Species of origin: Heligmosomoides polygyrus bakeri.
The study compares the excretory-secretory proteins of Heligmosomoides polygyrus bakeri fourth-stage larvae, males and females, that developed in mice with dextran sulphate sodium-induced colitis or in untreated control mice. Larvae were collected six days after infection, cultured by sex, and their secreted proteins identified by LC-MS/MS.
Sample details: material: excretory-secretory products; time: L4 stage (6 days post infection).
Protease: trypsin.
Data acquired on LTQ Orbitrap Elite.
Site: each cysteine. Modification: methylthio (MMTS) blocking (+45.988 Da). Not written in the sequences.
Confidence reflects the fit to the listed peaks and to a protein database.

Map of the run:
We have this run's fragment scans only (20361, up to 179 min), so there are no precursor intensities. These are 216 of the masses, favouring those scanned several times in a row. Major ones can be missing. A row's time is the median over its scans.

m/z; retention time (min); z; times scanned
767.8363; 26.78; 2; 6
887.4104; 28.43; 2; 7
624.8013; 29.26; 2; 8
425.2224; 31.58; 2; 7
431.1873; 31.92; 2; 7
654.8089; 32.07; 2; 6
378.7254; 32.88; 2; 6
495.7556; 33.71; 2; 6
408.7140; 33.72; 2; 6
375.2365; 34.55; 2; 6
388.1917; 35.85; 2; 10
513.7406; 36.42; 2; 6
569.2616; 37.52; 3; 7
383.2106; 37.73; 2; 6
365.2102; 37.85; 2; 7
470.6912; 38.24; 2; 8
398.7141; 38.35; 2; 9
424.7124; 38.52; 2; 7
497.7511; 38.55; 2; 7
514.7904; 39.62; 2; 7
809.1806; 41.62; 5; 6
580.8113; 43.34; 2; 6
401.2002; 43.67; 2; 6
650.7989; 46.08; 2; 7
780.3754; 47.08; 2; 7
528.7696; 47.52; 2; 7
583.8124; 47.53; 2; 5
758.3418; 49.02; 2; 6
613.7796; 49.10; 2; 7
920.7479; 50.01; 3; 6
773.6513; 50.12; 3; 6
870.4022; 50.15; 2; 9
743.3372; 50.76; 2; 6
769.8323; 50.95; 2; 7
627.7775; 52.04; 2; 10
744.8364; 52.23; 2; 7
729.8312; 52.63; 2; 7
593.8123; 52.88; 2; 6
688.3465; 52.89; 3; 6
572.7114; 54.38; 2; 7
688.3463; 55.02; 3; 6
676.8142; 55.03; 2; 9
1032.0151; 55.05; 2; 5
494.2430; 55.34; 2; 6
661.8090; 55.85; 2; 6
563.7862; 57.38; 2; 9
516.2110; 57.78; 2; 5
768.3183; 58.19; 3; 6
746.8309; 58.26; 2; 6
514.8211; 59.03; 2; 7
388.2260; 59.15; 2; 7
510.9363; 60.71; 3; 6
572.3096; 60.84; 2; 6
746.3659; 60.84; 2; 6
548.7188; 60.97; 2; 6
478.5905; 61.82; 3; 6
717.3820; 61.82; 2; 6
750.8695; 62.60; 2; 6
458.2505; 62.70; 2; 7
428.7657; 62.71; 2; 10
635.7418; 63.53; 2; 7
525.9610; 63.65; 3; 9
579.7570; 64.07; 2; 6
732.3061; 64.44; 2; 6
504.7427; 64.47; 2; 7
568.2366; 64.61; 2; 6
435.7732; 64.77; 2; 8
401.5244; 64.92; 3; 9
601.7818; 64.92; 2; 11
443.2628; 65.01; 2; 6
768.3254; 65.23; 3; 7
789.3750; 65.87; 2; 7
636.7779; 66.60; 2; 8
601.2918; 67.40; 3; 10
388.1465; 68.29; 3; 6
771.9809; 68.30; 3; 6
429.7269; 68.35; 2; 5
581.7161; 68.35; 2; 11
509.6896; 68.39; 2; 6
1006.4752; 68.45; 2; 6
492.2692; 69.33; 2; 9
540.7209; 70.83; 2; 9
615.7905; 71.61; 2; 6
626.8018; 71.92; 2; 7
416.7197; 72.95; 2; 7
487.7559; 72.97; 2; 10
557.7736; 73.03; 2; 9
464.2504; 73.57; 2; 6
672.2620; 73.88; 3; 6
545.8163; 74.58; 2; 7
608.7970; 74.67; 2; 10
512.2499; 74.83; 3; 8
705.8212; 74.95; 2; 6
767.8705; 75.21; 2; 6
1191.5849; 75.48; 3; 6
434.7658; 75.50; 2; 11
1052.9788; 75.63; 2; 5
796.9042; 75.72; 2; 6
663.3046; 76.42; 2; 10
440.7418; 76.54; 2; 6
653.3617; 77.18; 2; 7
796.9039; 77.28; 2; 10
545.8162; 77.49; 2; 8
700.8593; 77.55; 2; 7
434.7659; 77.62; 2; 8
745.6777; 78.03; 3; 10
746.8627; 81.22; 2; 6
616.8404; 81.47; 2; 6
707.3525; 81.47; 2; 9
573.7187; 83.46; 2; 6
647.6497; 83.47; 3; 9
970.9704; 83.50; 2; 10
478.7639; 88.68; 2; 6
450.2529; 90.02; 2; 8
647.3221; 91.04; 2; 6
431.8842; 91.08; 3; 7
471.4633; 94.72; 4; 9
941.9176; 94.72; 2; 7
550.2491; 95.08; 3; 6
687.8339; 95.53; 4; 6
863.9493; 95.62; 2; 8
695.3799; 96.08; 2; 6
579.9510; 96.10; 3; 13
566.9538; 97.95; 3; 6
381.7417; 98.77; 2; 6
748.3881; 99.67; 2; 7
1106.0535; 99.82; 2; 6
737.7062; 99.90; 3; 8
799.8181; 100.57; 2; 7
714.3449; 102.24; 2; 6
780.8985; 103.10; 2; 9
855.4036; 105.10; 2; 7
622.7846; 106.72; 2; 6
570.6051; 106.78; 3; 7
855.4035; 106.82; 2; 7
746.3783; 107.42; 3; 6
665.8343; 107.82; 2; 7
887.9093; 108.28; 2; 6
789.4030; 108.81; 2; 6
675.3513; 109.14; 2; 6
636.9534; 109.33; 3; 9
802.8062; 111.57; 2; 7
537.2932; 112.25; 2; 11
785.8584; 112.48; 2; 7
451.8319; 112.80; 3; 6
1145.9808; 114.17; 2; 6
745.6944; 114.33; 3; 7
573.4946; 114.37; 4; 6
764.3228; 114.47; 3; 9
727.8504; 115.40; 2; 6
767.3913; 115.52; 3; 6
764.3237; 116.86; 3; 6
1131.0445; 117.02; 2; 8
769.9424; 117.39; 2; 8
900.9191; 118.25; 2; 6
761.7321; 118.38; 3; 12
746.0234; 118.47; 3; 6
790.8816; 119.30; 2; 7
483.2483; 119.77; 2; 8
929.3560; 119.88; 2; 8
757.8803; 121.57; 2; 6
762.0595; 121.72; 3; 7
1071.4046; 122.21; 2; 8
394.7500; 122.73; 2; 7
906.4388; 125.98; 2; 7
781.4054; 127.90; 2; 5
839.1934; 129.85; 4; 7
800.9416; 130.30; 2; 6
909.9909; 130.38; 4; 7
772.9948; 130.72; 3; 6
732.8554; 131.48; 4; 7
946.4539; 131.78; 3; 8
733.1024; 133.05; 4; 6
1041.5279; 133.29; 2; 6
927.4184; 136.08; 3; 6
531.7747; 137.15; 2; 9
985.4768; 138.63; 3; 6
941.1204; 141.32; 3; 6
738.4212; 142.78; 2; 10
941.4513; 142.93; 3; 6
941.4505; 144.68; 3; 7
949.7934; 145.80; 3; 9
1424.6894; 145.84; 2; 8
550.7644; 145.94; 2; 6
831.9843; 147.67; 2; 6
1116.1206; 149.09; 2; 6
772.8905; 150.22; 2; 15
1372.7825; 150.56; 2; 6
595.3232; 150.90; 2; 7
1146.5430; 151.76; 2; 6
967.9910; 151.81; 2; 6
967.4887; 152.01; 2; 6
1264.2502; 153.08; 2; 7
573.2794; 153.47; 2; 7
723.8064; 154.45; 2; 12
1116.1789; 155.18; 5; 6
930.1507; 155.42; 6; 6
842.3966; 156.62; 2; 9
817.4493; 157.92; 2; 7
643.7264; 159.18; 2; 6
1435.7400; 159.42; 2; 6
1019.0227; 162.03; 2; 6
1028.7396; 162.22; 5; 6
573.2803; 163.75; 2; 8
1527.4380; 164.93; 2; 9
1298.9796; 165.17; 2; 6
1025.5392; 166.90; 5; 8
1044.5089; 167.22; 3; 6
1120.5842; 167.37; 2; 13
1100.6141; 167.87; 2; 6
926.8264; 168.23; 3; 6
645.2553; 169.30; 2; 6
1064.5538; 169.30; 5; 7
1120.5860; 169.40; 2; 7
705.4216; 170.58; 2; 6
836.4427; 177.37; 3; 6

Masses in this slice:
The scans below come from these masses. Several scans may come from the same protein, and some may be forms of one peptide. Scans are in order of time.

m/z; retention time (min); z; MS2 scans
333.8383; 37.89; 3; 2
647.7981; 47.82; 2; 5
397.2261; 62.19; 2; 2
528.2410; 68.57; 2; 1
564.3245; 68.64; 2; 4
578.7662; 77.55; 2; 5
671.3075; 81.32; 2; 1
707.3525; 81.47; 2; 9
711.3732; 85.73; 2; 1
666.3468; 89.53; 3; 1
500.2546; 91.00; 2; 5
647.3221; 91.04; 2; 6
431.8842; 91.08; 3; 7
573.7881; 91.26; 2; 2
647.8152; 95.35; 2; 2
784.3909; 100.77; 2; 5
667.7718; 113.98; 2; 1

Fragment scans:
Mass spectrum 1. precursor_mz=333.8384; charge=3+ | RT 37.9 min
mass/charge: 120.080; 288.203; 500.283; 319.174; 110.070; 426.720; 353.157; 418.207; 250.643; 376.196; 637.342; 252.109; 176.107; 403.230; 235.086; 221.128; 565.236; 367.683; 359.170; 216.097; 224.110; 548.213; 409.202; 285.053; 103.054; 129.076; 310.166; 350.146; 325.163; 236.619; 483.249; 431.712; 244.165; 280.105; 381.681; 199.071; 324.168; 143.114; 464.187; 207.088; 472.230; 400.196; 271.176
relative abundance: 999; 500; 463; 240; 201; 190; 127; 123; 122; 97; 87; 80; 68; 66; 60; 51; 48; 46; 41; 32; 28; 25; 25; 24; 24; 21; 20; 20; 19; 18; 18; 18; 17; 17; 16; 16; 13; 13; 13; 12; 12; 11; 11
Ranked matches:
- FTNHPDLR, very strong
Interpreted peaks:
ion	m/z
y2 +LR	288.20
y3 +D	403.23
y4 +P	500.28
y4²⁺	250.64
y5 +H	637.34
y5²⁺	319.17
y6²⁺ +N	376.20
y7²⁺ +T	426.72
y2-NH3	271.18
y5-H2O²⁺	310.17
y6-NH3²⁺	367.68
y7-NH3²⁺	418.21
a2	221.13
internal TN	216.10
internal NH	252.11
internal HPD	350.15
internal TNH	353.16
internal NHPD	464.19
H immonium	110.07
F immonium	120.08

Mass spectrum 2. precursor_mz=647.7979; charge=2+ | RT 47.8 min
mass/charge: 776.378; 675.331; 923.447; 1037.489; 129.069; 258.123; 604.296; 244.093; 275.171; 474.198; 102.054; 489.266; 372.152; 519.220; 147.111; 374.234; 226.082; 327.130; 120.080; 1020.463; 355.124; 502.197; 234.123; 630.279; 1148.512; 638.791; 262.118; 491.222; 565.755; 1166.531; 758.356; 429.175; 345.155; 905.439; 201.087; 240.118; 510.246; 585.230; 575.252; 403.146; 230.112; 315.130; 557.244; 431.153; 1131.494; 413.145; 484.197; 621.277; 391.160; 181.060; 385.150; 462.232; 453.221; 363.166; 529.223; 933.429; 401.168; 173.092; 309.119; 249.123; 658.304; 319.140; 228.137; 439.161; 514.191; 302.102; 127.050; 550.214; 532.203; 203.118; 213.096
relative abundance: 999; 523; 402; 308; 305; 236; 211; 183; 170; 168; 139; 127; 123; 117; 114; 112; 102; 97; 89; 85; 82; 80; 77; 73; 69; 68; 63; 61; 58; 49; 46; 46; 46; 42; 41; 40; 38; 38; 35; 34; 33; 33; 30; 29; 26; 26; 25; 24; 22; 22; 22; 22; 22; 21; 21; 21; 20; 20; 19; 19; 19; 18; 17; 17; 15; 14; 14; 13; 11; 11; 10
Ranked matches:
- GAENFTADDVQK, very strong
Interpreted peaks:
ion	m/z
y1 +K	147.11
y2 +Q	275.17
y4 +DV	489.27
y5 +D	604.30
y6 +A	675.33
y7 +T	776.38
y8 +F	923.45
y8²⁺	462.23
y9 +N	1037.49
y10 +E	1166.53
b4	372.15
b5 +F	519.22
y6-NH3	658.30
y8-H2O	905.44
y8-H2O²⁺	453.22
y9-NH3	1020.46
y9-H2O²⁺	510.25
y10-H2O	1148.51
y10-NH3²⁺	575.25
b4-NH3	355.12
b5-NH3	502.20
a3	230.11
a5	491.22
prec-H2O²⁺	638.79
internal TA	173.09
internal AE	201.09
internal EN-H2O	226.08
internal NF-CO	234.12
internal EN	244.09
internal FT	249.12
internal NF	262.12
internal AEN	315.13
internal NFT-H2O	345.16
internal NFT	363.17
internal ENF	391.16
internal ADDV	401.17
internal TADD	403.15
E immonium	102.05
F immonium	120.08

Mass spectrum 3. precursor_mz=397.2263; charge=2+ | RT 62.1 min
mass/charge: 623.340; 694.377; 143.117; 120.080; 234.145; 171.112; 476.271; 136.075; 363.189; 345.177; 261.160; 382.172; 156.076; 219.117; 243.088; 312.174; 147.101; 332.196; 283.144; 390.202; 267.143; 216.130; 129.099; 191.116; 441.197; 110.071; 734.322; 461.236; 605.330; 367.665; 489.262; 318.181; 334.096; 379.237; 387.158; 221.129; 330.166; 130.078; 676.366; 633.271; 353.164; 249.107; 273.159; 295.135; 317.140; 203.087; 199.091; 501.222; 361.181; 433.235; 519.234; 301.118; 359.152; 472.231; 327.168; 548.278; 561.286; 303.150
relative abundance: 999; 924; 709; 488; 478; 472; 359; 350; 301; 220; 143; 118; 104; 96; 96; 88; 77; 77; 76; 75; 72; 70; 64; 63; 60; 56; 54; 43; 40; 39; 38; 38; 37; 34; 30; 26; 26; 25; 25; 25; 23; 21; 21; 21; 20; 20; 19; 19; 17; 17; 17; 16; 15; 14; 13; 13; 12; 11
Ranked matches:
- VAFLESK, very strong
Interpreted peaks:
ion	m/z
y2 +SK	234.15
y3 +E	363.19
y4 +L	476.27
y5 +F	623.34
y5²⁺	312.17
y6 +A	694.38
b2 +VA	171.11
b3 +F	318.18
y3-H2O	345.18
y5-H2O	605.33
y6-H2O	676.37
a2	143.12
internal FL	261.16
internal LES	330.17
internal AFL	332.20
internal FLE	390.20
internal AFLE	461.24
F immonium	120.08

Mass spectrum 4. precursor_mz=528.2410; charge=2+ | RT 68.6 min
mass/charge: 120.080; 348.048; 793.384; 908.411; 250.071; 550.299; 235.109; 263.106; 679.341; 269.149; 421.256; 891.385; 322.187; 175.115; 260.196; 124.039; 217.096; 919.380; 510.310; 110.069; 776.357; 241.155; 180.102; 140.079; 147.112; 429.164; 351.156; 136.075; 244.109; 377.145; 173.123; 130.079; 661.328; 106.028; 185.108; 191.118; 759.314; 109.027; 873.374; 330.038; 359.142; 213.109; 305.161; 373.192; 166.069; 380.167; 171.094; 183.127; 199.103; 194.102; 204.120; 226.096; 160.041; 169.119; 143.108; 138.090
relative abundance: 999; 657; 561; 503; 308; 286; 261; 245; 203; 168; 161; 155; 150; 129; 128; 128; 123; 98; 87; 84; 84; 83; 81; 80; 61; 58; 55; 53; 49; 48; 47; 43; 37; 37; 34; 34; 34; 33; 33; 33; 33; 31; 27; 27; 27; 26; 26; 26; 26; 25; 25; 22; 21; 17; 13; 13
Ranked matches:
- FDNEEVFR, very strong
Interpreted peaks:
ion	m/z
y2 +FR	322.19
y3 +V	421.26
y4 +E	550.30
y5 +E	679.34
y6 +N	793.38
y7 +D	908.41
b2 +FD	263.11
b3 +N	377.15
y2-NH3	305.16
y5-H2O	661.33
y6-NH3	776.36
y7-NH3	891.39
a2	235.11
F immonium	120.08

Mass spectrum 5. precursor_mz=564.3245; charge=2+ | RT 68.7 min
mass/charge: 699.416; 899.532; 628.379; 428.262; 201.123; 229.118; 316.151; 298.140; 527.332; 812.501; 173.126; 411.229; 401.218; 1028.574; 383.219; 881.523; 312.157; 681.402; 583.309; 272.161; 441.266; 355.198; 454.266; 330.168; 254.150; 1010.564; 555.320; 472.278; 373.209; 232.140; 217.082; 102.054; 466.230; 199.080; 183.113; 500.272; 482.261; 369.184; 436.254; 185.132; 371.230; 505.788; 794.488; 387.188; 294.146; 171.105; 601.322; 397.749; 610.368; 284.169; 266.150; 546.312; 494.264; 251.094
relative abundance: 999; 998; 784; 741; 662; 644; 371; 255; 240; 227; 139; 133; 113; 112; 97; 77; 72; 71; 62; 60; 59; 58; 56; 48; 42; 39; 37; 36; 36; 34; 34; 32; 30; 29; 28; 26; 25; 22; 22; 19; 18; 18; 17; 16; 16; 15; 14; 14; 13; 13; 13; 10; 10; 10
Ranked matches:
- VESLATVPVGR, very strong
Interpreted peaks:
ion	m/z
y2 +GR	232.14
y4 +PV	428.26
y5 +V	527.33
y6 +T	628.38
y7 +A	699.42
y8 +L	812.50
y9 +S	899.53
y10 +E	1028.57
b2 +VE	229.12
b3 +S	316.15
b5 +LA	500.27
b6 +T	601.32
y6-H2O	610.37
y7-H2O	681.40
y8-H2O	794.49
y8-H2O²⁺	397.75
y9-H2O	881.52
y9-H2O²⁺	441.27
y10-H2O	1010.56
y10-H2O²⁺	505.79
b3-H2O	298.14
b4-H2O	411.23
b5-H2O	482.26
b6-H2O	583.31
a2	201.12
a5	472.28
prec-H2O²⁺	555.32
internal ES	217.08
internal PVG	254.15
internal SLA	272.16
internal ESL-H2O	312.16
internal ESL	330.17
internal SLAT	373.21
E immonium	102.05

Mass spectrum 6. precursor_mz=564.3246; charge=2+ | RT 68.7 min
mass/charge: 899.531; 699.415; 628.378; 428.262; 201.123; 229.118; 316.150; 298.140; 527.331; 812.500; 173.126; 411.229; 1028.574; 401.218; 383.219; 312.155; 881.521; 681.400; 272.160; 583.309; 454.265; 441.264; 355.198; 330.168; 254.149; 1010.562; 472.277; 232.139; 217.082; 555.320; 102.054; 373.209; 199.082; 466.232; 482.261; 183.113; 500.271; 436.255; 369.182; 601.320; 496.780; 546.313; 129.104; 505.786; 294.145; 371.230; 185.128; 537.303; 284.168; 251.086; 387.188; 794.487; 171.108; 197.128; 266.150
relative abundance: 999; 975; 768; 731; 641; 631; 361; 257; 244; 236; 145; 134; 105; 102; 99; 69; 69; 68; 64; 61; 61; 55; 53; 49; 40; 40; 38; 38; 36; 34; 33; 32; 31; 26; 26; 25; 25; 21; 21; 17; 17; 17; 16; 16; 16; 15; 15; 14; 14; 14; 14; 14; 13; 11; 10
The same precursor as scan 5 and at about the same time. Shared peaks include scan 5's y2, y4, y5, y6, y7, y8, y9 and y10.
Ranked matches:
- VESLATVPVGR, very strong
Interpreted peaks:
ion	m/z
y2 +GR	232.14
y4 +PV	428.26
y5 +V	527.33
y6 +T	628.38
y7 +A	699.42
y8 +L	812.50
y9 +S	899.53
y10 +E	1028.57
b2 +VE	229.12
b3 +S	316.15
b5 +LA	500.27
b6 +T	601.32
y7-H2O	681.40
y8-H2O	794.49
y9-H2O	881.52
y9-H2O²⁺	441.26
y10-H2O	1010.56
y10-H2O²⁺	505.79
b3-H2O	298.14
b5-H2O	482.26
b6-H2O	583.31
a2	201.12
a5	472.28
prec-H2O²⁺	555.32
internal LA	185.13
internal VP	197.13
internal ES	217.08
internal PVG	254.15
internal SLA	272.16
internal ESL-H2O	312.16
internal ESL	330.17
internal SLAT	373.21
E immonium	102.05

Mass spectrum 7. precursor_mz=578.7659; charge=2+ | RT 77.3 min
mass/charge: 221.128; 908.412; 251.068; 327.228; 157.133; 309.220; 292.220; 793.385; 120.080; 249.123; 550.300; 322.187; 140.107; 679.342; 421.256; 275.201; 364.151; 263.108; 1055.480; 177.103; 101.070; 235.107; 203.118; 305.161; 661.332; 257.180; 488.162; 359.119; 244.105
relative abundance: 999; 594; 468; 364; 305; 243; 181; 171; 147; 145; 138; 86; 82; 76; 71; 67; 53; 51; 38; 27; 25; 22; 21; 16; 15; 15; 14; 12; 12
Against scan 4, the neutral mass is about 101.05 Da heavier. Recurring here: scan 4's y2, y3, y4, y5, y6 and y7. Moved by the same mass: scan 4's b2 to 364.15 (b3 here).
Ranked matches:
- TFDNEEVFR, very strong
Interpreted peaks:
ion	m/z
y2 +FR	322.19
y3 +V	421.26
y4 +E	550.30
y5 +E	679.34
y6 +N	793.39
y7 +D	908.41
y8 +F	1055.48
b2 +TF	249.12
b3 +D	364.15
y2-NH3	305.16
y5-H2O	661.33
a2	221.13
internal DNE	359.12
internal DNEE	488.16
F immonium	120.08

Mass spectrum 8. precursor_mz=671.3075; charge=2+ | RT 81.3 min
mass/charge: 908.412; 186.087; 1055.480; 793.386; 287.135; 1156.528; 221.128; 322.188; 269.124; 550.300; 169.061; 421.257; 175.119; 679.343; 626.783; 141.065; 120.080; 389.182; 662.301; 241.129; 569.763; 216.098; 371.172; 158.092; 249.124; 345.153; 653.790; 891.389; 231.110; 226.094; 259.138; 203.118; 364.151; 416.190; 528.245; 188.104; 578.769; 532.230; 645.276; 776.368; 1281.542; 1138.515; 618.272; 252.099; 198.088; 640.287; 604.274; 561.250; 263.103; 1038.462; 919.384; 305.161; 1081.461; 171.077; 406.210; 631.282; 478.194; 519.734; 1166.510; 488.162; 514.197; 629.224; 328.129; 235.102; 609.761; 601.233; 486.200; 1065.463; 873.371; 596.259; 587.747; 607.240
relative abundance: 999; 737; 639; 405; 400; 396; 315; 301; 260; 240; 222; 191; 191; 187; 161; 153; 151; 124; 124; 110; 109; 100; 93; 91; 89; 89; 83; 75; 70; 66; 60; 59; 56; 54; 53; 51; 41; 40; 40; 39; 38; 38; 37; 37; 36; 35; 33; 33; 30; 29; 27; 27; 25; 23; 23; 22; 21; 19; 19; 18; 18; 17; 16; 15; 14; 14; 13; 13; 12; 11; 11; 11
Compared with scan 7, this peptide measures about 185.08 Da heavier. Recurring here: scan 7's y2, y3, y4, y5, y6, y7 and y8.
Ranked matches:
- ANTFDNEEVFR, very strong
Interpreted peaks:
ion	m/z
y1 +R	175.12
y2 +F	322.19
y3 +V	421.26
y4 +E	550.30
y5 +E	679.34
y6 +N	793.39
y7 +D	908.41
y8 +F	1055.48
y8²⁺	528.25
y9 +T	1156.53
y9²⁺	578.77
b2 +AN	186.09
b3 +T	287.14
y2-NH3	305.16
y7-NH3	891.39
y8-NH3	1038.46
y8-NH3²⁺	519.73
y9-H2O	1138.52
y9-H2O²⁺	569.76
y10-H2O²⁺	626.78
b2-NH3	169.06
b3-H2O	269.12
b4-H2O	416.19
a2	158.09
a3	259.14
prec-H2O²⁺	662.30
internal NT-CO	188.10
internal NT-H2O	198.09
internal NT	216.10
internal TF-CO	221.13
internal TF	249.12
internal FD	263.10
internal TFD	364.15
internal NTFD	478.19
internal DNEE	488.16
F immonium	120.08

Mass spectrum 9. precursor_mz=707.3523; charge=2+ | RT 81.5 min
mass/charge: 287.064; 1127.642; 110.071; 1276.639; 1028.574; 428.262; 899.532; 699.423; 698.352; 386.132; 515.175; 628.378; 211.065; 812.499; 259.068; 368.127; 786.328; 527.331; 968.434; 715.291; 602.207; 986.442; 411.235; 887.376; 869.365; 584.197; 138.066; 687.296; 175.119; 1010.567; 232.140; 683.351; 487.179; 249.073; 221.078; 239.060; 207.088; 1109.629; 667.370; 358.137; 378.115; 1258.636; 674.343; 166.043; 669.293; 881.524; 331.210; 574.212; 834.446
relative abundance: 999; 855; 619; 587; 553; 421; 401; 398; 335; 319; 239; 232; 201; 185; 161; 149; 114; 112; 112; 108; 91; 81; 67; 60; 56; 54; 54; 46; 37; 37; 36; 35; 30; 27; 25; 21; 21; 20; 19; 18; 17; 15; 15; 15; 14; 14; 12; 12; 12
Against scan 6, the neutral mass is about 286.06 Da heavier. Shared peaks include that scan's y2, y4, y5, y6, y8, y9 and y10. Shifted by that mass: scan 6's b2 to 515.18 (b4 here), b3 to 602.21 (b5 here), b5 to 786.33 (b7 here), b6 to 887.38 (b8 here).
Ranked matches:
- HCVESLATVPVGR, very strong
Interpreted peaks:
ion	m/z
y1 +R	175.12
y2 +G	232.14
y3 +V	331.21
y4 +P	428.26
y5 +V	527.33
y6 +T	628.38
y8 +LA	812.50
y9 +S	899.53
y10 +E	1028.57
y11 +V	1127.64
y12 +C	1276.64
b2 +HC	287.06
b3 +V	386.13
b4 +E	515.18
b5 +S	602.21
b6 +L	715.29
b7 +A	786.33
b8 +T	887.38
b9 +V	986.44
y4-NH3	411.24
y9-H2O	881.52
y10-H2O	1010.57
y11-H2O	1109.63
y12-H2O	1258.64
b5-H2O	584.20
b8-H2O	869.37
b9-H2O	968.43
a2	259.07
a3	358.14
a4	487.18
a5	574.21
a6	687.30
prec-H2O²⁺	698.35
internal CV-CO	221.08
internal CV	249.07
internal CVE	378.12
H immonium	110.07

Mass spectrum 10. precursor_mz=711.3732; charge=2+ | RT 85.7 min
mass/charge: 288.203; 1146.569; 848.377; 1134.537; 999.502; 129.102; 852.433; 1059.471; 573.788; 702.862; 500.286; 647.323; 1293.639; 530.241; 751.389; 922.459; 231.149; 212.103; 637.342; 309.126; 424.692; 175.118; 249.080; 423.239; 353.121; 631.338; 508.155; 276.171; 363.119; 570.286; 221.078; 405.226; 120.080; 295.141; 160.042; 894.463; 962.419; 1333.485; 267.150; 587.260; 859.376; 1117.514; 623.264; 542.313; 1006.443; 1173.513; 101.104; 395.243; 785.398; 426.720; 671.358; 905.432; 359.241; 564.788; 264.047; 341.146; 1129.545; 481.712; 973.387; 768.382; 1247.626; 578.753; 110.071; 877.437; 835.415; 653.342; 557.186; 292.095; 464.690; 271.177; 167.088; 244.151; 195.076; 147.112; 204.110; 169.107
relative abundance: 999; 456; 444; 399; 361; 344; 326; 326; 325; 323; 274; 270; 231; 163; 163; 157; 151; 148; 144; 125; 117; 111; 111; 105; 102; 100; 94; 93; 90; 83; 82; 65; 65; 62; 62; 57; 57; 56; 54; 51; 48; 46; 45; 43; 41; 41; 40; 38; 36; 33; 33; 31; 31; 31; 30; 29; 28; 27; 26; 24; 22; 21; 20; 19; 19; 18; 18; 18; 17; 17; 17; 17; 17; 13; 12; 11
Relative to scan 1, the neutral mass is about 422.24 Da heavier. Recurring here: that scan's y2, y4, y5 and y7²⁺.
Ranked matches:
- KFFFTNHPDLR, very strong
Interpreted peaks:
ion	m/z
y1 +R	175.12
y2 +L	288.20
y4 +PD	500.29
y5 +H	637.34
y6 +N	751.39
y7 +T	852.43
y7²⁺	426.72
y8 +F	999.50
y9 +F	1146.57
y9²⁺	573.79
y10 +F	1293.64
y10²⁺	647.32
b2 +KF	276.17
b3 +F	423.24
b5 +FT	671.36
b6 +N	785.40
b7 +H	922.46
b9 +PD	1134.54
b10 +L	1247.63
y2-NH3	271.18
y7-NH3	835.42
y9-NH3	1129.55
y9-H2O²⁺	564.79
b3-H2O	405.23
b5-H2O	653.34
b7-NH3	905.43
b9-NH3	1117.51
a3	395.24
a7	894.46
prec-NH3²⁺	702.86
H immonium	110.07
F immonium	120.08

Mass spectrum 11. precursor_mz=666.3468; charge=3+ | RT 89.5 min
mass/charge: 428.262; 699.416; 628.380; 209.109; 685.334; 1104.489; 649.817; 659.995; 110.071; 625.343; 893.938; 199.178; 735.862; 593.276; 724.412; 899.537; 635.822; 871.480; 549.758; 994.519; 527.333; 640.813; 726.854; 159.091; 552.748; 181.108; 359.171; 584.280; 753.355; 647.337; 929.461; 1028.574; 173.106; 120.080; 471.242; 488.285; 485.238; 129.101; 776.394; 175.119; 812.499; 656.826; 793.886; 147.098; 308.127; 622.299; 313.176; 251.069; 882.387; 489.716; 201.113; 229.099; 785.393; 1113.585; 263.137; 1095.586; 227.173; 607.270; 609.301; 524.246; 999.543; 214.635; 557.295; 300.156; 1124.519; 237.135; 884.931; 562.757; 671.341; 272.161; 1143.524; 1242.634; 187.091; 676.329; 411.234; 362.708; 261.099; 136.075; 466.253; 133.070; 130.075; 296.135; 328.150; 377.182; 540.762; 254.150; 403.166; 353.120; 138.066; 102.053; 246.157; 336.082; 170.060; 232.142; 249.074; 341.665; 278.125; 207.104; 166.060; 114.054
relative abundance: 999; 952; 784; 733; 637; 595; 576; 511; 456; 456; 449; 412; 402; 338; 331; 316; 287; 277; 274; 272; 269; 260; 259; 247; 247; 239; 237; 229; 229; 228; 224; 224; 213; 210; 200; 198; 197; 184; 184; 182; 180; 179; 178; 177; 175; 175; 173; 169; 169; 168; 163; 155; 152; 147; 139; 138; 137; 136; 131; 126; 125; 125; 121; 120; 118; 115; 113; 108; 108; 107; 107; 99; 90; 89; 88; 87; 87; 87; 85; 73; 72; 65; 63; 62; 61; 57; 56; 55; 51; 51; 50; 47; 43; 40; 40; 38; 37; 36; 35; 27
Compared with scan 9, this peptide measures about 583.33 Da heavier. Recurring here: scan 9's y1, y2, y4, y5, y6, y8, y9 and y10.
Ranked matches:
- (ac)-ADVKKHCVESLATVPVGR, very strong
Interpreted peaks:
ion	m/z
y1 +R	175.12
y2 +G	232.14
y4 +PV	428.26
y4²⁺	214.64
y5 +V	527.33
y6 +T	628.38
y7 +A	699.42
y8 +L	812.50
y9 +S	899.54
y10 +E	1028.57
b1 +(ac)-A	114.05
b3 +DV	328.15
b8²⁺	485.24
b9²⁺ +E	549.76
b10²⁺ +S	593.28
b11²⁺ +L	649.82
b12²⁺ +A	685.33
b13²⁺ +T	735.86
b14²⁺ +V	785.39
y4-NH3	411.23
b11-H2O²⁺	640.81
b12-H2O²⁺	676.33
b13-H2O²⁺	726.85
b14-H2O²⁺	776.39
a3	300.16
internal PVG	254.15
internal SLA	272.16
H immonium	110.07

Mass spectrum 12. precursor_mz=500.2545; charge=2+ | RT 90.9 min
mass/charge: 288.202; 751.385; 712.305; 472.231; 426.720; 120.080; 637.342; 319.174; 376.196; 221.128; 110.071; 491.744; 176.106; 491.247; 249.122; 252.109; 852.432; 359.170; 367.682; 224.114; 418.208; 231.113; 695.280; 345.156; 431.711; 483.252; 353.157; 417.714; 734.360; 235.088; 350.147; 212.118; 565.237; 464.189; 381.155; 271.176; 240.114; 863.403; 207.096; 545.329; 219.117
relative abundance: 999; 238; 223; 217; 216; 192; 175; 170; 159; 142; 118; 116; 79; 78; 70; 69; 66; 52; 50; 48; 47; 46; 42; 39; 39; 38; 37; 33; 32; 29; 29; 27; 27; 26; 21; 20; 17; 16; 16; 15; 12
The same neutral mass as scan 1, at another charge, but 53 min later. Recurring here: scan 1's y2, y5, y5²⁺, y6²⁺ and y7²⁺.
Ranked matches:
- FTNHPDLR, strong
Interpreted peaks:
ion	m/z
y2 +LR	288.20
y5 +HPD	637.34
y5²⁺	319.17
y6 +N	751.39
y6²⁺	376.20
y7 +T	852.43
y7²⁺	426.72
b2 +FT	249.12
b6	712.31
y2-NH3	271.18
y4-NH3	483.25
y6-NH3	734.36
y6-NH3²⁺	367.68
y7-H2O²⁺	417.71
y7-NH3²⁺	418.21
b2-H2O	231.11
b3-H2O	345.16
b6-NH3	695.28
a2	221.13
prec-H2O²⁺	491.25
prec-NH3²⁺	491.74
internal NH-CO	224.11
internal NH	252.11
internal HPD	350.15
internal TNH	353.16
internal NHPD	464.19
H immonium	110.07
F immonium	120.08

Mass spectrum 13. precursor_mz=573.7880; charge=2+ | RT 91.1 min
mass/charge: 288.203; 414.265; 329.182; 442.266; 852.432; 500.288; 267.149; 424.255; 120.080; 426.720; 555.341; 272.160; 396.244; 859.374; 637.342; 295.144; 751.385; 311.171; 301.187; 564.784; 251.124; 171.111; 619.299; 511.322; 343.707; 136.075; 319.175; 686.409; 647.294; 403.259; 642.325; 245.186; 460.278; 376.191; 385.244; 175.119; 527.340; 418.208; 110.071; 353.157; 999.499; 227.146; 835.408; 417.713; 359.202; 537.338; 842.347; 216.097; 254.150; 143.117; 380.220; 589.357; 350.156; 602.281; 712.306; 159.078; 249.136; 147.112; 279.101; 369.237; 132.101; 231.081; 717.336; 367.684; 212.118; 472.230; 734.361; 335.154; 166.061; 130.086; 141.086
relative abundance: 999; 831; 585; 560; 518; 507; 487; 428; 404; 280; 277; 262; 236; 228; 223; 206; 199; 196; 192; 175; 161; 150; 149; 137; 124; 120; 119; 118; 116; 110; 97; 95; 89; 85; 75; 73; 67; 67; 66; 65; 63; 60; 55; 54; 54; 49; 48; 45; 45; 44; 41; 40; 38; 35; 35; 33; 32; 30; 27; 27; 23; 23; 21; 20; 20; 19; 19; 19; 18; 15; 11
Relative to scan 12, the neutral mass is about 147.07 Da heavier. Recurring here: scan 12's y2, y5, y5²⁺, y6, y7 and y7²⁺. Shifted by that mass: scan 12's b6 to 859.37 (b7 here).
Ranked matches:
- FFTNHPDLR, very strong
Interpreted peaks:
ion	m/z
y1 +R	175.12
y2 +L	288.20
y4 +PD	500.29
y5 +H	637.34
y5²⁺	319.18
y6 +N	751.39
y7 +T	852.43
y7²⁺	426.72
y8 +F	999.50
b2 +FF	295.14
b5 +TNH	647.29
b7 +PD	859.37
y6-NH3	734.36
y6-NH3²⁺	367.68
y7-NH3	835.41
y7-H2O²⁺	417.71
y7-NH3²⁺	418.21
b7-NH3	842.35
a2	267.15
a5	619.30
prec-H2O²⁺	564.78
internal TN	216.10
internal TNH	353.16
H immonium	110.07
F immonium	120.08

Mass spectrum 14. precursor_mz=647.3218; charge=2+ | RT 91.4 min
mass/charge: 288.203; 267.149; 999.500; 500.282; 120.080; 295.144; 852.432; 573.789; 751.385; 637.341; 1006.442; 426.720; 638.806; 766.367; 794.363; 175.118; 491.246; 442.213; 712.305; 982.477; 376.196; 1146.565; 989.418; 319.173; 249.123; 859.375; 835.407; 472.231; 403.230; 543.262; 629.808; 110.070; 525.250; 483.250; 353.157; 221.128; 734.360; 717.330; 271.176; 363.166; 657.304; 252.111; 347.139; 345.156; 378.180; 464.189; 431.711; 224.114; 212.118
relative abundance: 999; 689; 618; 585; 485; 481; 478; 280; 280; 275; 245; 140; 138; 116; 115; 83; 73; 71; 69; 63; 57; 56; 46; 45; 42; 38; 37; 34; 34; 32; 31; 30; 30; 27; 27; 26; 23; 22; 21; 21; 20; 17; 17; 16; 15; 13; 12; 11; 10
Compared with scan 10, this peptide measures about 128.10 Da lighter. Shared peaks include that scan's y4, y5, y6, y7, y7²⁺, y8, y9 and y9²⁺. Shifted by that mass: scan 10's b3 to 295.14 (b2 here), b5 to 543.26 (b4 here), b6 to 657.30 (b5 here), b7 to 794.36 (b6 here), b9 to 1006.44 (b8 here).
Ranked matches:
- FFFTNHPDLR, very strong
Interpreted peaks:
ion	m/z
y1 +R	175.12
y2 +L	288.20
y3 +D	403.23
y4 +P	500.28
y5 +H	637.34
y5²⁺	319.17
y6 +N	751.39
y6²⁺	376.20
y7 +T	852.43
y7²⁺	426.72
y8 +F	999.50
y9 +F	1146.57
y9²⁺	573.79
b2 +FF	295.14
b3 +F	442.21
b4 +T	543.26
b5 +N	657.30
b6 +H	794.36
b8 +PD	1006.44
y2-NH3	271.18
y6-NH3	734.36
y7-NH3	835.41
y8-NH3	982.48
y8-H2O²⁺	491.25
b4-H2O	525.25
b8-NH3	989.42
a2	267.15
a6	766.37
prec-NH3²⁺	638.81
internal FT-CO	221.13
internal NH-CO	224.11
internal FT	249.12
internal NH	252.11
internal FTN-H2O	345.16
internal TNH	353.16
internal FTN	363.17
internal NHPD	464.19
H immonium	110.07
F immonium	120.08

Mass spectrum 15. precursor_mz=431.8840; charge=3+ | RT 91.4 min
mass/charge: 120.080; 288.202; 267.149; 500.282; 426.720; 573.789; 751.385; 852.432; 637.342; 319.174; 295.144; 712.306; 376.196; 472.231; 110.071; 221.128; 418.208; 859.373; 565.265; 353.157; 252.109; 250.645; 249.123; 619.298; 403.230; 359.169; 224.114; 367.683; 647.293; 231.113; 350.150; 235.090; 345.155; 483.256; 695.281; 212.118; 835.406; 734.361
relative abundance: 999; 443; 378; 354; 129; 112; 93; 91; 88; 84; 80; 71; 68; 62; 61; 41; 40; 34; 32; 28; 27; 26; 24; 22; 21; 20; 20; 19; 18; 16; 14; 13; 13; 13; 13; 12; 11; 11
Same neutral mass as scan 14, at another charge and at about the same time. Recurring here: that scan's y4, y5, y5²⁺, y6, y6²⁺, y7, y7²⁺ and y9²⁺.
Ranked matches:
- FFFTNHPDLR, very strong
Interpreted peaks:
ion	m/z
y2 +LR	288.20
y3 +D	403.23
y4 +P	500.28
y4²⁺	250.65
y5 +H	637.34
y5²⁺	319.17
y6 +N	751.39
y6²⁺	376.20
y7 +T	852.43
y7²⁺	426.72
y9²⁺ +FF	573.79
b2 +FF	295.14
y4-NH3	483.26
y6-NH3	734.36
y6-NH3²⁺	367.68
y7-NH3	835.41
y7-NH3²⁺	418.21
a2	267.15
internal FT-CO	221.13
internal NH-CO	224.11
internal FT-H2O	231.11
internal FT	249.12
internal NH	252.11
internal TNH	353.16
H immonium	110.07
F immonium	120.08

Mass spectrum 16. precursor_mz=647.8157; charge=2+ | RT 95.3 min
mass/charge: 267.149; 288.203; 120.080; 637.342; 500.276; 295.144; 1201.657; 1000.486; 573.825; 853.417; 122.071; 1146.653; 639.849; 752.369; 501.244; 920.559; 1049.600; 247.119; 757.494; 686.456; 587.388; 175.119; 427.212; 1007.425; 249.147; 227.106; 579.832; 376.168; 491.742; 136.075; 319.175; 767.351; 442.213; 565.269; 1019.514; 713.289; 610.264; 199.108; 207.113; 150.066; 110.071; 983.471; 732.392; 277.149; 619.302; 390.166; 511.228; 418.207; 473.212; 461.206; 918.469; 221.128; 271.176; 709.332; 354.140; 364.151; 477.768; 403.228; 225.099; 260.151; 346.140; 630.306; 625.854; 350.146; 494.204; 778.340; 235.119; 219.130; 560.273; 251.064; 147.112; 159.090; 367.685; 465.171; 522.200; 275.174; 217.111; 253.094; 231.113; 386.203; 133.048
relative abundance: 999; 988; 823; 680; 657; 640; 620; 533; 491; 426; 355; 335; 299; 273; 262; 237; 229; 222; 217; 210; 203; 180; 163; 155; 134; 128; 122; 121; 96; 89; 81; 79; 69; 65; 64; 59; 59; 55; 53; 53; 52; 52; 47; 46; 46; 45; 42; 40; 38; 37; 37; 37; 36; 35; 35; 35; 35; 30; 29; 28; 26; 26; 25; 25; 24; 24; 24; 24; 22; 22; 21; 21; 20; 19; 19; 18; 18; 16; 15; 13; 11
Against scan 15, the neutral mass is about 0.99 Da heavier. Recurring here: scan 15's b2, y2, y3, y5 and y5²⁺. Shifted by that mass, divided by the ion's charge: that scan's y6 to 752.37, y7 to 853.42, y7²⁺ to 427.21.
Ranked matches:
- FFFTN(deam)HPDLR, very strong
Interpreted peaks:
ion	m/z
y1 +R	175.12
y2 +L	288.20
y3 +D	403.23
y5 +HP	637.34
y5²⁺	319.18
y6 +N(deam)	752.37
y7 +T	853.42
y7²⁺	427.21
y8 +F	1000.49
b2 +FF	295.14
b3 +F	442.21
b8	1007.43
y2-NH3	271.18
y3-NH3	386.20
y6-H2O²⁺	367.69
y7-H2O²⁺	418.21
y8-H2O²⁺	491.74
y9-H2O²⁺	565.27
a2	267.15
internal N(deam)H-CO	225.10
internal HP	235.12
internal N(deam)H	253.09
internal FTN(deam)-H2O	346.14
internal N(deam)HP	350.15
internal TN(deam)H	354.14
internal FTN(deam)	364.15
internal N(deam)HPD	465.17
H immonium	110.07
F immonium	120.08

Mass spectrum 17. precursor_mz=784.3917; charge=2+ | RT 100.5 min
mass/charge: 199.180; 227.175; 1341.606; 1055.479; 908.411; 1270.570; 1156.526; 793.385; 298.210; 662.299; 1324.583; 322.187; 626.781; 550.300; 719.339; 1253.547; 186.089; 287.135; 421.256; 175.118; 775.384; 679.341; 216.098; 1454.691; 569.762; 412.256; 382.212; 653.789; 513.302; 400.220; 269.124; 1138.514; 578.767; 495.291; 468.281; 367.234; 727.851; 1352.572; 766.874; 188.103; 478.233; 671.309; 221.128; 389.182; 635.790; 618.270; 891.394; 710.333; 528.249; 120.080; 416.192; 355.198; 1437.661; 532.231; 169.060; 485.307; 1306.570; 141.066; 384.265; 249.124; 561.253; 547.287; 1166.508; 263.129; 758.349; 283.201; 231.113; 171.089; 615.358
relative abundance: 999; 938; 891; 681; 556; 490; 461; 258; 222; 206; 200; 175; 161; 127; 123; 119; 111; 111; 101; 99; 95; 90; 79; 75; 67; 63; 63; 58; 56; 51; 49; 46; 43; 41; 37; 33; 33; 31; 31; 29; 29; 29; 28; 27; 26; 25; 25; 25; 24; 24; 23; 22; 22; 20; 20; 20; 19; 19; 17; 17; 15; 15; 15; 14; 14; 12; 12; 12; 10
Relative to scan 8, the neutral mass is about 226.17 Da heavier. Recurring here: that scan's y3, y4, y5, y6, y7, y8, y9 and y9²⁺. Moved by the same mass: that scan's b2 to 412.26 (b4 here), b3 to 513.30 (b5 here).
Ranked matches:
- ILANTFDNEEVFR, very strong
Interpreted peaks:
ion	m/z
y1 +R	175.12
y2 +F	322.19
y3 +V	421.26
y4 +E	550.30
y5 +E	679.34
y6 +N	793.39
y7 +D	908.41
y8 +F	1055.48
y9 +T	1156.53
y9²⁺	578.77
y10 +N	1270.57
y10²⁺	635.79
y11 +A	1341.61
y11²⁺	671.31
y12 +L	1454.69
y12²⁺	727.85
b2 +IL	227.18
b3 +A	298.21
b4 +N	412.26
b5 +T	513.30
y9-H2O	1138.51
y9-H2O²⁺	569.76
y10-NH3	1253.55
y10-H2O²⁺	626.78
y11-NH3	1324.58
y11-H2O²⁺	662.30
y12-NH3	1437.66
y12-NH3²⁺	719.34
b5-H2O	495.29
a2	199.18
a5	485.31
internal AN	186.09
internal NT-CO	188.10
internal NT	216.10
internal TF-CO	221.13
internal TF-H2O	231.11
internal TF	249.12
internal ANT-H2O	269.12
internal ANT	287.14
internal LANT	400.22
F immonium	120.08

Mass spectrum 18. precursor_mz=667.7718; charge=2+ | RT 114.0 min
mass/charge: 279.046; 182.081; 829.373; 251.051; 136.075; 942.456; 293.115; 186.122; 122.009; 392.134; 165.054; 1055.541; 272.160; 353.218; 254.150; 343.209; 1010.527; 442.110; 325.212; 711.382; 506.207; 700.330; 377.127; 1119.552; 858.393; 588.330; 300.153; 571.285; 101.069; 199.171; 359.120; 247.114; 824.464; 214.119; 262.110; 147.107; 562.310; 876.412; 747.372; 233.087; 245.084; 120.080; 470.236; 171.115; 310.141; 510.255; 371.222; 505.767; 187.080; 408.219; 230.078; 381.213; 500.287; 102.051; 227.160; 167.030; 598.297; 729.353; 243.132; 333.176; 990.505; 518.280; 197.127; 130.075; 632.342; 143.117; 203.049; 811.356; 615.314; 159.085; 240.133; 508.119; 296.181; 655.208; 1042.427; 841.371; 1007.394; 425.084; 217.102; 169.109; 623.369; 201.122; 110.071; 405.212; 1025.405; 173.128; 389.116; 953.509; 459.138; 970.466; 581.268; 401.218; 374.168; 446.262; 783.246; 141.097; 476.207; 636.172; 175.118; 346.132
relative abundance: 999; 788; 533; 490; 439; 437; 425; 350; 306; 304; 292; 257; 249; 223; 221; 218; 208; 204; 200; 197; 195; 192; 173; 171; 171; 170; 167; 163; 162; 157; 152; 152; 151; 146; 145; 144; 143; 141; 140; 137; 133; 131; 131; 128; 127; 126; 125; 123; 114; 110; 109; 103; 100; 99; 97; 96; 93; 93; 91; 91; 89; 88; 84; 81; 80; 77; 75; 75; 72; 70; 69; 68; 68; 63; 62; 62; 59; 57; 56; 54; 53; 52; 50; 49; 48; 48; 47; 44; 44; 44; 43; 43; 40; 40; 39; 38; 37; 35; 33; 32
Ranked matches:
- LGTVFNDECQY, very strong
Interpreted peaks:
ion	m/z
y1 +Y	182.08
y2 +Q	310.14
y3 +C	459.14
b2 +LG	171.12
b3 +T	272.16
b4 +V	371.22
b6 +FN	632.34
b7 +D	747.37
b8 +E	876.41
b9 +C	1025.41
y2-NH3	293.12
y3-NH3	442.11
b3-H2O	254.15
b4-H2O	353.22
b5-H2O	500.29
b6-NH3	615.31
b7-H2O	729.35
b8-H2O	858.39
b9-H2O	1007.39
a2	143.12
internal NDE	359.12
internal GTVF	405.21
internal NDEC	508.12
F immonium	120.08
Y immonium	136.08

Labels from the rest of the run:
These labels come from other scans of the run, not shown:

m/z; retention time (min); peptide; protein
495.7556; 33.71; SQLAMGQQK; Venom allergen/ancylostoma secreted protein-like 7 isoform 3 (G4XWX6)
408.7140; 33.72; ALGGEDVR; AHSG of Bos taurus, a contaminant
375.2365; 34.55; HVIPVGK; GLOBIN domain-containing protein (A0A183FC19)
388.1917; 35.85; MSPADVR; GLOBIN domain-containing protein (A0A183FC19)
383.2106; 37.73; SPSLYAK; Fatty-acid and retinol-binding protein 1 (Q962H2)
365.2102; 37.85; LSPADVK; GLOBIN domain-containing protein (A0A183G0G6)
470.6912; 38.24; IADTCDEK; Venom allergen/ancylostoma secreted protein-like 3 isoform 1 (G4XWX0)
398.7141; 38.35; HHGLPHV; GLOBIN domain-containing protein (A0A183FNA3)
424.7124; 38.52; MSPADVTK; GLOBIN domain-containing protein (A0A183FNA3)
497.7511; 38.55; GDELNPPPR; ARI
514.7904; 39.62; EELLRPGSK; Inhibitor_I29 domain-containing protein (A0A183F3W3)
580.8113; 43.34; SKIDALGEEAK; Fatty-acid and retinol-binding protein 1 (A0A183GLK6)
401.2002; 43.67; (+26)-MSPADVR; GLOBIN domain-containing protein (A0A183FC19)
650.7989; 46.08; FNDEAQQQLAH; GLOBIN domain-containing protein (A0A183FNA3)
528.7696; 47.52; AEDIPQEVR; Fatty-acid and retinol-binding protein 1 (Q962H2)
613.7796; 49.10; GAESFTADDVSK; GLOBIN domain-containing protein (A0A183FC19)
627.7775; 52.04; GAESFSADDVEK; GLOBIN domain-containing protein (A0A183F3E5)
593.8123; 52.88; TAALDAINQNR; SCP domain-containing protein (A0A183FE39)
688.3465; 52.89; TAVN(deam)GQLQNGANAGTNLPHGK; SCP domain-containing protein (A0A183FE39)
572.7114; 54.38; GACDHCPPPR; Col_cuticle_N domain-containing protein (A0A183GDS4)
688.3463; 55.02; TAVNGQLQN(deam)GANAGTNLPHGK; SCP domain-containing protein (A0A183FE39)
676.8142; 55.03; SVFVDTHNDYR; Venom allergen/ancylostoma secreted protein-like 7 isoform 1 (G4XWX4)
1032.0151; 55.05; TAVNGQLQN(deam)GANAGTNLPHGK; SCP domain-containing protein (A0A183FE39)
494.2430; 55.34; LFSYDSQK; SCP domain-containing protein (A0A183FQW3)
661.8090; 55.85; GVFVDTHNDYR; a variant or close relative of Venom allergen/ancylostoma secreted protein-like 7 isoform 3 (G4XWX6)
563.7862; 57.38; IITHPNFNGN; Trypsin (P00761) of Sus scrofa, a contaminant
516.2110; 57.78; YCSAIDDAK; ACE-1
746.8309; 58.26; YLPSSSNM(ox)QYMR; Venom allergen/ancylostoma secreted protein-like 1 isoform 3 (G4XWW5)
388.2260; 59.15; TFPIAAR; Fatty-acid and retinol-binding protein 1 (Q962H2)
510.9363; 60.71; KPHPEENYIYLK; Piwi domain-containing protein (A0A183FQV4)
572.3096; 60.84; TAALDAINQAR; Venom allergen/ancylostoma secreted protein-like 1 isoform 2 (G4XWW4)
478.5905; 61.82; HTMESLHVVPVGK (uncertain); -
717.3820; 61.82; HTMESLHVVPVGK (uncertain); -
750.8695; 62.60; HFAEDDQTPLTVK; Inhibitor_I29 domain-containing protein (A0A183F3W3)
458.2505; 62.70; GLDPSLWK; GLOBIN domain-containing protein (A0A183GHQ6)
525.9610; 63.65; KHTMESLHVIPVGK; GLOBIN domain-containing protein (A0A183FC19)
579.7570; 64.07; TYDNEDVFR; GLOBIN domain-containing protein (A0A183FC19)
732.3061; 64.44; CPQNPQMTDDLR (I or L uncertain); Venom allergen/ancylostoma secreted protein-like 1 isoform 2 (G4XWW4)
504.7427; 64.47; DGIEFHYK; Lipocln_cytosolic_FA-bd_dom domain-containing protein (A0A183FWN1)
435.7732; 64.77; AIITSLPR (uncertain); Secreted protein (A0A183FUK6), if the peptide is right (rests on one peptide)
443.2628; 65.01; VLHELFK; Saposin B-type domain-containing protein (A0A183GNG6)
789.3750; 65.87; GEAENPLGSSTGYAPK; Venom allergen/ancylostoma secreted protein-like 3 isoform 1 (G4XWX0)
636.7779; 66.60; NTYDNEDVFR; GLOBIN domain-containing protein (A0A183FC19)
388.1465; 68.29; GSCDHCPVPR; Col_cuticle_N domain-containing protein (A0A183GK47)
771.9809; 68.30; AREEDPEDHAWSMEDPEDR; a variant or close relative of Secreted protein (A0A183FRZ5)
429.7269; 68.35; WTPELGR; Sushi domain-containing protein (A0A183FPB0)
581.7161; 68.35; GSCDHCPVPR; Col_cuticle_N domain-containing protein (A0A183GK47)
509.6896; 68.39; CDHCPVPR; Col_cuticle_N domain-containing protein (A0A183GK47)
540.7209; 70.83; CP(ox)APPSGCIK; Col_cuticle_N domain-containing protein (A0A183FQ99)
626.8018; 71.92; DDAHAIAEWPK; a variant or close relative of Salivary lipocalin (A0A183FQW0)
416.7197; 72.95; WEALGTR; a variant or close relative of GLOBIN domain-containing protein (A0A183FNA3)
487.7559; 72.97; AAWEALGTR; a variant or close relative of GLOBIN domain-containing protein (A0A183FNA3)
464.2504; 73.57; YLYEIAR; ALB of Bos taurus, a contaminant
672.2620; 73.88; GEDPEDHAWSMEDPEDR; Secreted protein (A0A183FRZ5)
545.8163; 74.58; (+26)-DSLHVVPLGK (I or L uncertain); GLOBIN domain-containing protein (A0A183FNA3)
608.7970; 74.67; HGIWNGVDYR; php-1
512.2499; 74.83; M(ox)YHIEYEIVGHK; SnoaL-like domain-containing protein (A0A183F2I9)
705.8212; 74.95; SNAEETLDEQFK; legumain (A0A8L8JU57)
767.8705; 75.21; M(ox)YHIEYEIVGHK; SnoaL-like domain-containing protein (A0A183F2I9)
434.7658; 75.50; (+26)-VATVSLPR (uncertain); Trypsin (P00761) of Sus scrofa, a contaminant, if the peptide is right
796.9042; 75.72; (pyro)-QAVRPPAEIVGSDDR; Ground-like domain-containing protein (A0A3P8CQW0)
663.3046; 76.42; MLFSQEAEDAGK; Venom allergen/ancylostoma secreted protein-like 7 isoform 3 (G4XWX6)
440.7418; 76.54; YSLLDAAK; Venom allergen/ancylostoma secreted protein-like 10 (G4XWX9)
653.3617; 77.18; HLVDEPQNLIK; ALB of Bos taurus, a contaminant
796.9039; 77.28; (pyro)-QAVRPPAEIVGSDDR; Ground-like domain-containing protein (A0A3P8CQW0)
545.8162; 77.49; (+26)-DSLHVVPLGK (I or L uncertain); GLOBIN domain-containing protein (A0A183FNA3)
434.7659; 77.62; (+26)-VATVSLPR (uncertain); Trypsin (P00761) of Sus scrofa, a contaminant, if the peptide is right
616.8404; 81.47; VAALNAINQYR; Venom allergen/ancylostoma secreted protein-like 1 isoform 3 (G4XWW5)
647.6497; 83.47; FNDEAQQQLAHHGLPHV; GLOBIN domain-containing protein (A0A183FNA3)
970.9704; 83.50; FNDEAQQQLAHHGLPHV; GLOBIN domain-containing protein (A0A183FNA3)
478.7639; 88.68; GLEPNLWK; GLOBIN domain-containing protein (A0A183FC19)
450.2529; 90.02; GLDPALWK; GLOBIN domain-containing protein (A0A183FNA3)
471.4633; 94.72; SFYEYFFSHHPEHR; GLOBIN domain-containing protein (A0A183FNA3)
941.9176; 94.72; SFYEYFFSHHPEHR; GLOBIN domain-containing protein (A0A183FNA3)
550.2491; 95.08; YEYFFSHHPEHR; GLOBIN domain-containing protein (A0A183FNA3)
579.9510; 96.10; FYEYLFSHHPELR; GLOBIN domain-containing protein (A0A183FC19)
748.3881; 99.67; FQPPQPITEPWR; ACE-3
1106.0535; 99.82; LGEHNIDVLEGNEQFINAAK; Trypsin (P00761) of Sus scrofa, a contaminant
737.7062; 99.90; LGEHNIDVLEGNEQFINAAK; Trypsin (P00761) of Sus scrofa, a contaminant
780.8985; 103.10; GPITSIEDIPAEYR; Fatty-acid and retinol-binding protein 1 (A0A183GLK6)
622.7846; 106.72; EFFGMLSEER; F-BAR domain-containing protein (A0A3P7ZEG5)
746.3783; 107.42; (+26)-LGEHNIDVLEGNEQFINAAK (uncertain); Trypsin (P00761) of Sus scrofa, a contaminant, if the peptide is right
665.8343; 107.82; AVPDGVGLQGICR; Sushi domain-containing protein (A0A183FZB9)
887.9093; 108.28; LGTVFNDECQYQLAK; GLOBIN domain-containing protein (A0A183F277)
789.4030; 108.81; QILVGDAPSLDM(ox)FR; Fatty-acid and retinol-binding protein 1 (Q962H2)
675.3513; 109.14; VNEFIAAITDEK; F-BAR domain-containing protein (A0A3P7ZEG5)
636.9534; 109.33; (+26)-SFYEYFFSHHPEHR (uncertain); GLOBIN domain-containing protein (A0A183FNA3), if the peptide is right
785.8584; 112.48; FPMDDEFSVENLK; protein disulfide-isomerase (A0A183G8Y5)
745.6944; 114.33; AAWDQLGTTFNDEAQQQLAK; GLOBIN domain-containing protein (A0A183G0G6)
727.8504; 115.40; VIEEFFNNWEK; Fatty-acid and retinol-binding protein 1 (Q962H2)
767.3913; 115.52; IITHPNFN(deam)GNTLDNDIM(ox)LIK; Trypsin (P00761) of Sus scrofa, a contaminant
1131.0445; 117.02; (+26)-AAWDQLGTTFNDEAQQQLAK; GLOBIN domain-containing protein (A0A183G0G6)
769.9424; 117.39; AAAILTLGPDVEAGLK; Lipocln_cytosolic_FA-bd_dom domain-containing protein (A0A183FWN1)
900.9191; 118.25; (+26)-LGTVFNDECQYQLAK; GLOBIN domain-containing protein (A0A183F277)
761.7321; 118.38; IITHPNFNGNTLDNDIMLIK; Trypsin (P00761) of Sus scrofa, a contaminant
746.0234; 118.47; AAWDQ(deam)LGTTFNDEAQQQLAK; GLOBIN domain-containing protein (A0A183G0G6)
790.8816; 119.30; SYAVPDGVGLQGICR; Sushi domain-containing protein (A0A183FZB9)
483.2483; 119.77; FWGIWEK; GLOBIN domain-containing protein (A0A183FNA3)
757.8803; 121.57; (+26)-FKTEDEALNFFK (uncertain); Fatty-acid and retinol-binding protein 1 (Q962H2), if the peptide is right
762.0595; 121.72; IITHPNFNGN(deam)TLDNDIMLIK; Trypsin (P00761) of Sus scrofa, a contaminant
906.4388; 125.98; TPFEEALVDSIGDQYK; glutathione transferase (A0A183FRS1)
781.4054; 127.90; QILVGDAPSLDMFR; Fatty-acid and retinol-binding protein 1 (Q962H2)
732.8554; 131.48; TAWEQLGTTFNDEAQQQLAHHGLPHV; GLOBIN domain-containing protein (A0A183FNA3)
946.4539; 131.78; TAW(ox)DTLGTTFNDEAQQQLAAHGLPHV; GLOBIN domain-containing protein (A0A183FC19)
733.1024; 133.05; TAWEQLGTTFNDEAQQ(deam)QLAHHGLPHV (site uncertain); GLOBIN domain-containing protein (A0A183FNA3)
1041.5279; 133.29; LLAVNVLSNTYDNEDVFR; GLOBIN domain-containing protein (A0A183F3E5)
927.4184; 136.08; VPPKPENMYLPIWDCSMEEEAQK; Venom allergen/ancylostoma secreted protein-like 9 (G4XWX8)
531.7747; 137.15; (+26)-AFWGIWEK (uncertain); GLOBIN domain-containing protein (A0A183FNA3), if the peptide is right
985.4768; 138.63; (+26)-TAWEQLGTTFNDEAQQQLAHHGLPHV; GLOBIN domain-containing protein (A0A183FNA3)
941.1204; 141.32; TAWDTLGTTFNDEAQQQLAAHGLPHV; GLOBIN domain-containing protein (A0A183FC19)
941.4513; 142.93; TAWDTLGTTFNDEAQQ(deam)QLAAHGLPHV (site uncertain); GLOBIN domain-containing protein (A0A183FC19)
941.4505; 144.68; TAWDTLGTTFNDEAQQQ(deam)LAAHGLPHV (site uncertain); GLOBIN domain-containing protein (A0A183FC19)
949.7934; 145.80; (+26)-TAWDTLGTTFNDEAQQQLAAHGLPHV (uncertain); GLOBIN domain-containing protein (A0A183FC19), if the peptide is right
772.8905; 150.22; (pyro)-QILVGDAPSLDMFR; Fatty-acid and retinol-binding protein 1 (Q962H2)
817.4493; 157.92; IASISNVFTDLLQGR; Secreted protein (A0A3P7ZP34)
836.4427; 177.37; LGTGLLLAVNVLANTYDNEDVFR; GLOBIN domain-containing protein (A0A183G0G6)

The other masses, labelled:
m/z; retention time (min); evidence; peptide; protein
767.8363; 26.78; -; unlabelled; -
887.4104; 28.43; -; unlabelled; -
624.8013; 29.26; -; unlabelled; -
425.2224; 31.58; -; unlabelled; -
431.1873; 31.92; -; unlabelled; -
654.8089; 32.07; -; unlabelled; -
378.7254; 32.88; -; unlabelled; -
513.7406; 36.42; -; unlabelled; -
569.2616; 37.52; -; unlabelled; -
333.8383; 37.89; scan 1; FTNHPDLR; GLOBIN domain-containing protein (A0A183F277)
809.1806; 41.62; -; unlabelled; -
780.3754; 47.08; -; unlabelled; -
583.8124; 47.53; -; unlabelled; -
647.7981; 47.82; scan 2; GAENFTADDVQK; GLOBIN domain-containing protein (A0A183F277)
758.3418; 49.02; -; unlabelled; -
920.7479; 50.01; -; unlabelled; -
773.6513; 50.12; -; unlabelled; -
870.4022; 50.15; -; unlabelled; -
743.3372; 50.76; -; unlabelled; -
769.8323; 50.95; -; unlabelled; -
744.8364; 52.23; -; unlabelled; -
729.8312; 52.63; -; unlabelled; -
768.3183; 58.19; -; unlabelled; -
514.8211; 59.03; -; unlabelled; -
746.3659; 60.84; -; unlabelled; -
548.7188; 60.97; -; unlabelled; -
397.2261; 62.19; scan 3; VAFLESK; GLOBIN domain-containing protein (A0A183F277)
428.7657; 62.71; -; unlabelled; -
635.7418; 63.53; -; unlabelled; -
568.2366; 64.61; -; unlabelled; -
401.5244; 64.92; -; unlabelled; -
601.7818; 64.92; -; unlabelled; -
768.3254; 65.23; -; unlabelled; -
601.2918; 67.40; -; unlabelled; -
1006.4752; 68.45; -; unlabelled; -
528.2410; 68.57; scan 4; FDNEEVFR; GLOBIN domain-containing protein (A0A183F277)
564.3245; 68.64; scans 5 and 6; VESLATVPVGR; GLOBIN domain-containing protein (A0A183F277)
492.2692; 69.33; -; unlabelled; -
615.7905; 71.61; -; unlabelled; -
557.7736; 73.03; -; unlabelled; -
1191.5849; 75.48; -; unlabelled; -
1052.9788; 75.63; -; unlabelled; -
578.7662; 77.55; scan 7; TFDNEEVFR; GLOBIN domain-containing protein (A0A183F277)
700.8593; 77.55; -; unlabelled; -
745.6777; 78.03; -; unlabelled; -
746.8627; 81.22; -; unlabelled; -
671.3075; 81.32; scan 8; ANTFDNEEVFR; GLOBIN domain-containing protein (A0A183F277)
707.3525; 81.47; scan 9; HCVESLATVPVGR; GLOBIN domain-containing protein (A0A183F277)
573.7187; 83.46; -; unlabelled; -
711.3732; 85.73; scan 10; KFFFTNHPDLR; GLOBIN domain-containing protein (A0A183F277)
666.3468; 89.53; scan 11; (ac)-ADVKKHCVESLATVPVGR; GLOBIN domain-containing protein (A0A183F277)
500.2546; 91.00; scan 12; FTNHPDLR; GLOBIN domain-containing protein (A0A183F277)
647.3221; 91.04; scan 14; FFFTNHPDLR; GLOBIN domain-containing protein (A0A183F277)
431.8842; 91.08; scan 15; FFFTNHPDLR; GLOBIN domain-containing protein (A0A183F277)
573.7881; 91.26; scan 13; FFTNHPDLR; GLOBIN domain-containing protein (A0A183F277)
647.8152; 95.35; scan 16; FFFTN(deam)HPDLR; GLOBIN domain-containing protein (A0A183F277)
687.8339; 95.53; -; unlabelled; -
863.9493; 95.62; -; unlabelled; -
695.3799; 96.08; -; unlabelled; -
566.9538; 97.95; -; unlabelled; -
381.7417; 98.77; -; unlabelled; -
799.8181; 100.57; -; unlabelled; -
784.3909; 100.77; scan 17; ILANTFDNEEVFR; GLOBIN domain-containing protein (A0A183F277)
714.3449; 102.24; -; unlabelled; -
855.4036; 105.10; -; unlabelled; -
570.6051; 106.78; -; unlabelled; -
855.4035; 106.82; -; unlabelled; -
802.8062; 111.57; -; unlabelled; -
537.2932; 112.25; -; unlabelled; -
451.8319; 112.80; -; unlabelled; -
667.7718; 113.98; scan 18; LGTVFNDECQY; GLOBIN domain-containing protein (A0A183F277)
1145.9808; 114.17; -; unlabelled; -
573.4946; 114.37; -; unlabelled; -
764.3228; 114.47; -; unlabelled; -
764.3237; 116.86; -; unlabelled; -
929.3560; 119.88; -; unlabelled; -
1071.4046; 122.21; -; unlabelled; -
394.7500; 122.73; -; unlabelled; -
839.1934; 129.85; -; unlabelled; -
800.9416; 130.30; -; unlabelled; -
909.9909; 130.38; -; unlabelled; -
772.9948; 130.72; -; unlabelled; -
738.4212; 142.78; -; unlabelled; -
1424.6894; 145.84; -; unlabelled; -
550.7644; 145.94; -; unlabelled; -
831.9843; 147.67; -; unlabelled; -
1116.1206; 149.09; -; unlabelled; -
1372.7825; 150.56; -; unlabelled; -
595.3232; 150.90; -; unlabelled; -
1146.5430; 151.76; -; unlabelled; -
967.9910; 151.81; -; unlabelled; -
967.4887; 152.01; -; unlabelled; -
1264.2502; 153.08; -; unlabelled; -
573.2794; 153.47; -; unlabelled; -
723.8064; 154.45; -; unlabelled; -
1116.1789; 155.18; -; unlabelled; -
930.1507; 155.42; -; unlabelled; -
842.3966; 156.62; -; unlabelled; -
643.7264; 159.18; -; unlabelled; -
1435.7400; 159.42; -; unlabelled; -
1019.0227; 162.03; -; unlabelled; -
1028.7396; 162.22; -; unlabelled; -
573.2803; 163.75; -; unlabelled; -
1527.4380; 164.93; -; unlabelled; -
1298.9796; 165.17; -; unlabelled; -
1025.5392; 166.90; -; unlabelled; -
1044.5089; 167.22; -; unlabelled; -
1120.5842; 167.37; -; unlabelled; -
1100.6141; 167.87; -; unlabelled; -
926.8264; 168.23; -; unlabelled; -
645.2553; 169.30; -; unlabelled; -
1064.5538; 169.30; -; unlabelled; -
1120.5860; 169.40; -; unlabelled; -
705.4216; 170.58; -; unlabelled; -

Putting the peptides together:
- Scans 1, 2, 3, 4, 5, 6, 7, 8, 9, 10, 11, 12, 13, 14, 15, 16, 17 and 18: 14 peptides of GLOBIN domain-containing protein (HPBE_LOCUS208, A0A183F277). These scans cover residues 2-19, 30-40, 45-56, 73-85, 113-119 and 133-143 of its 153 residues.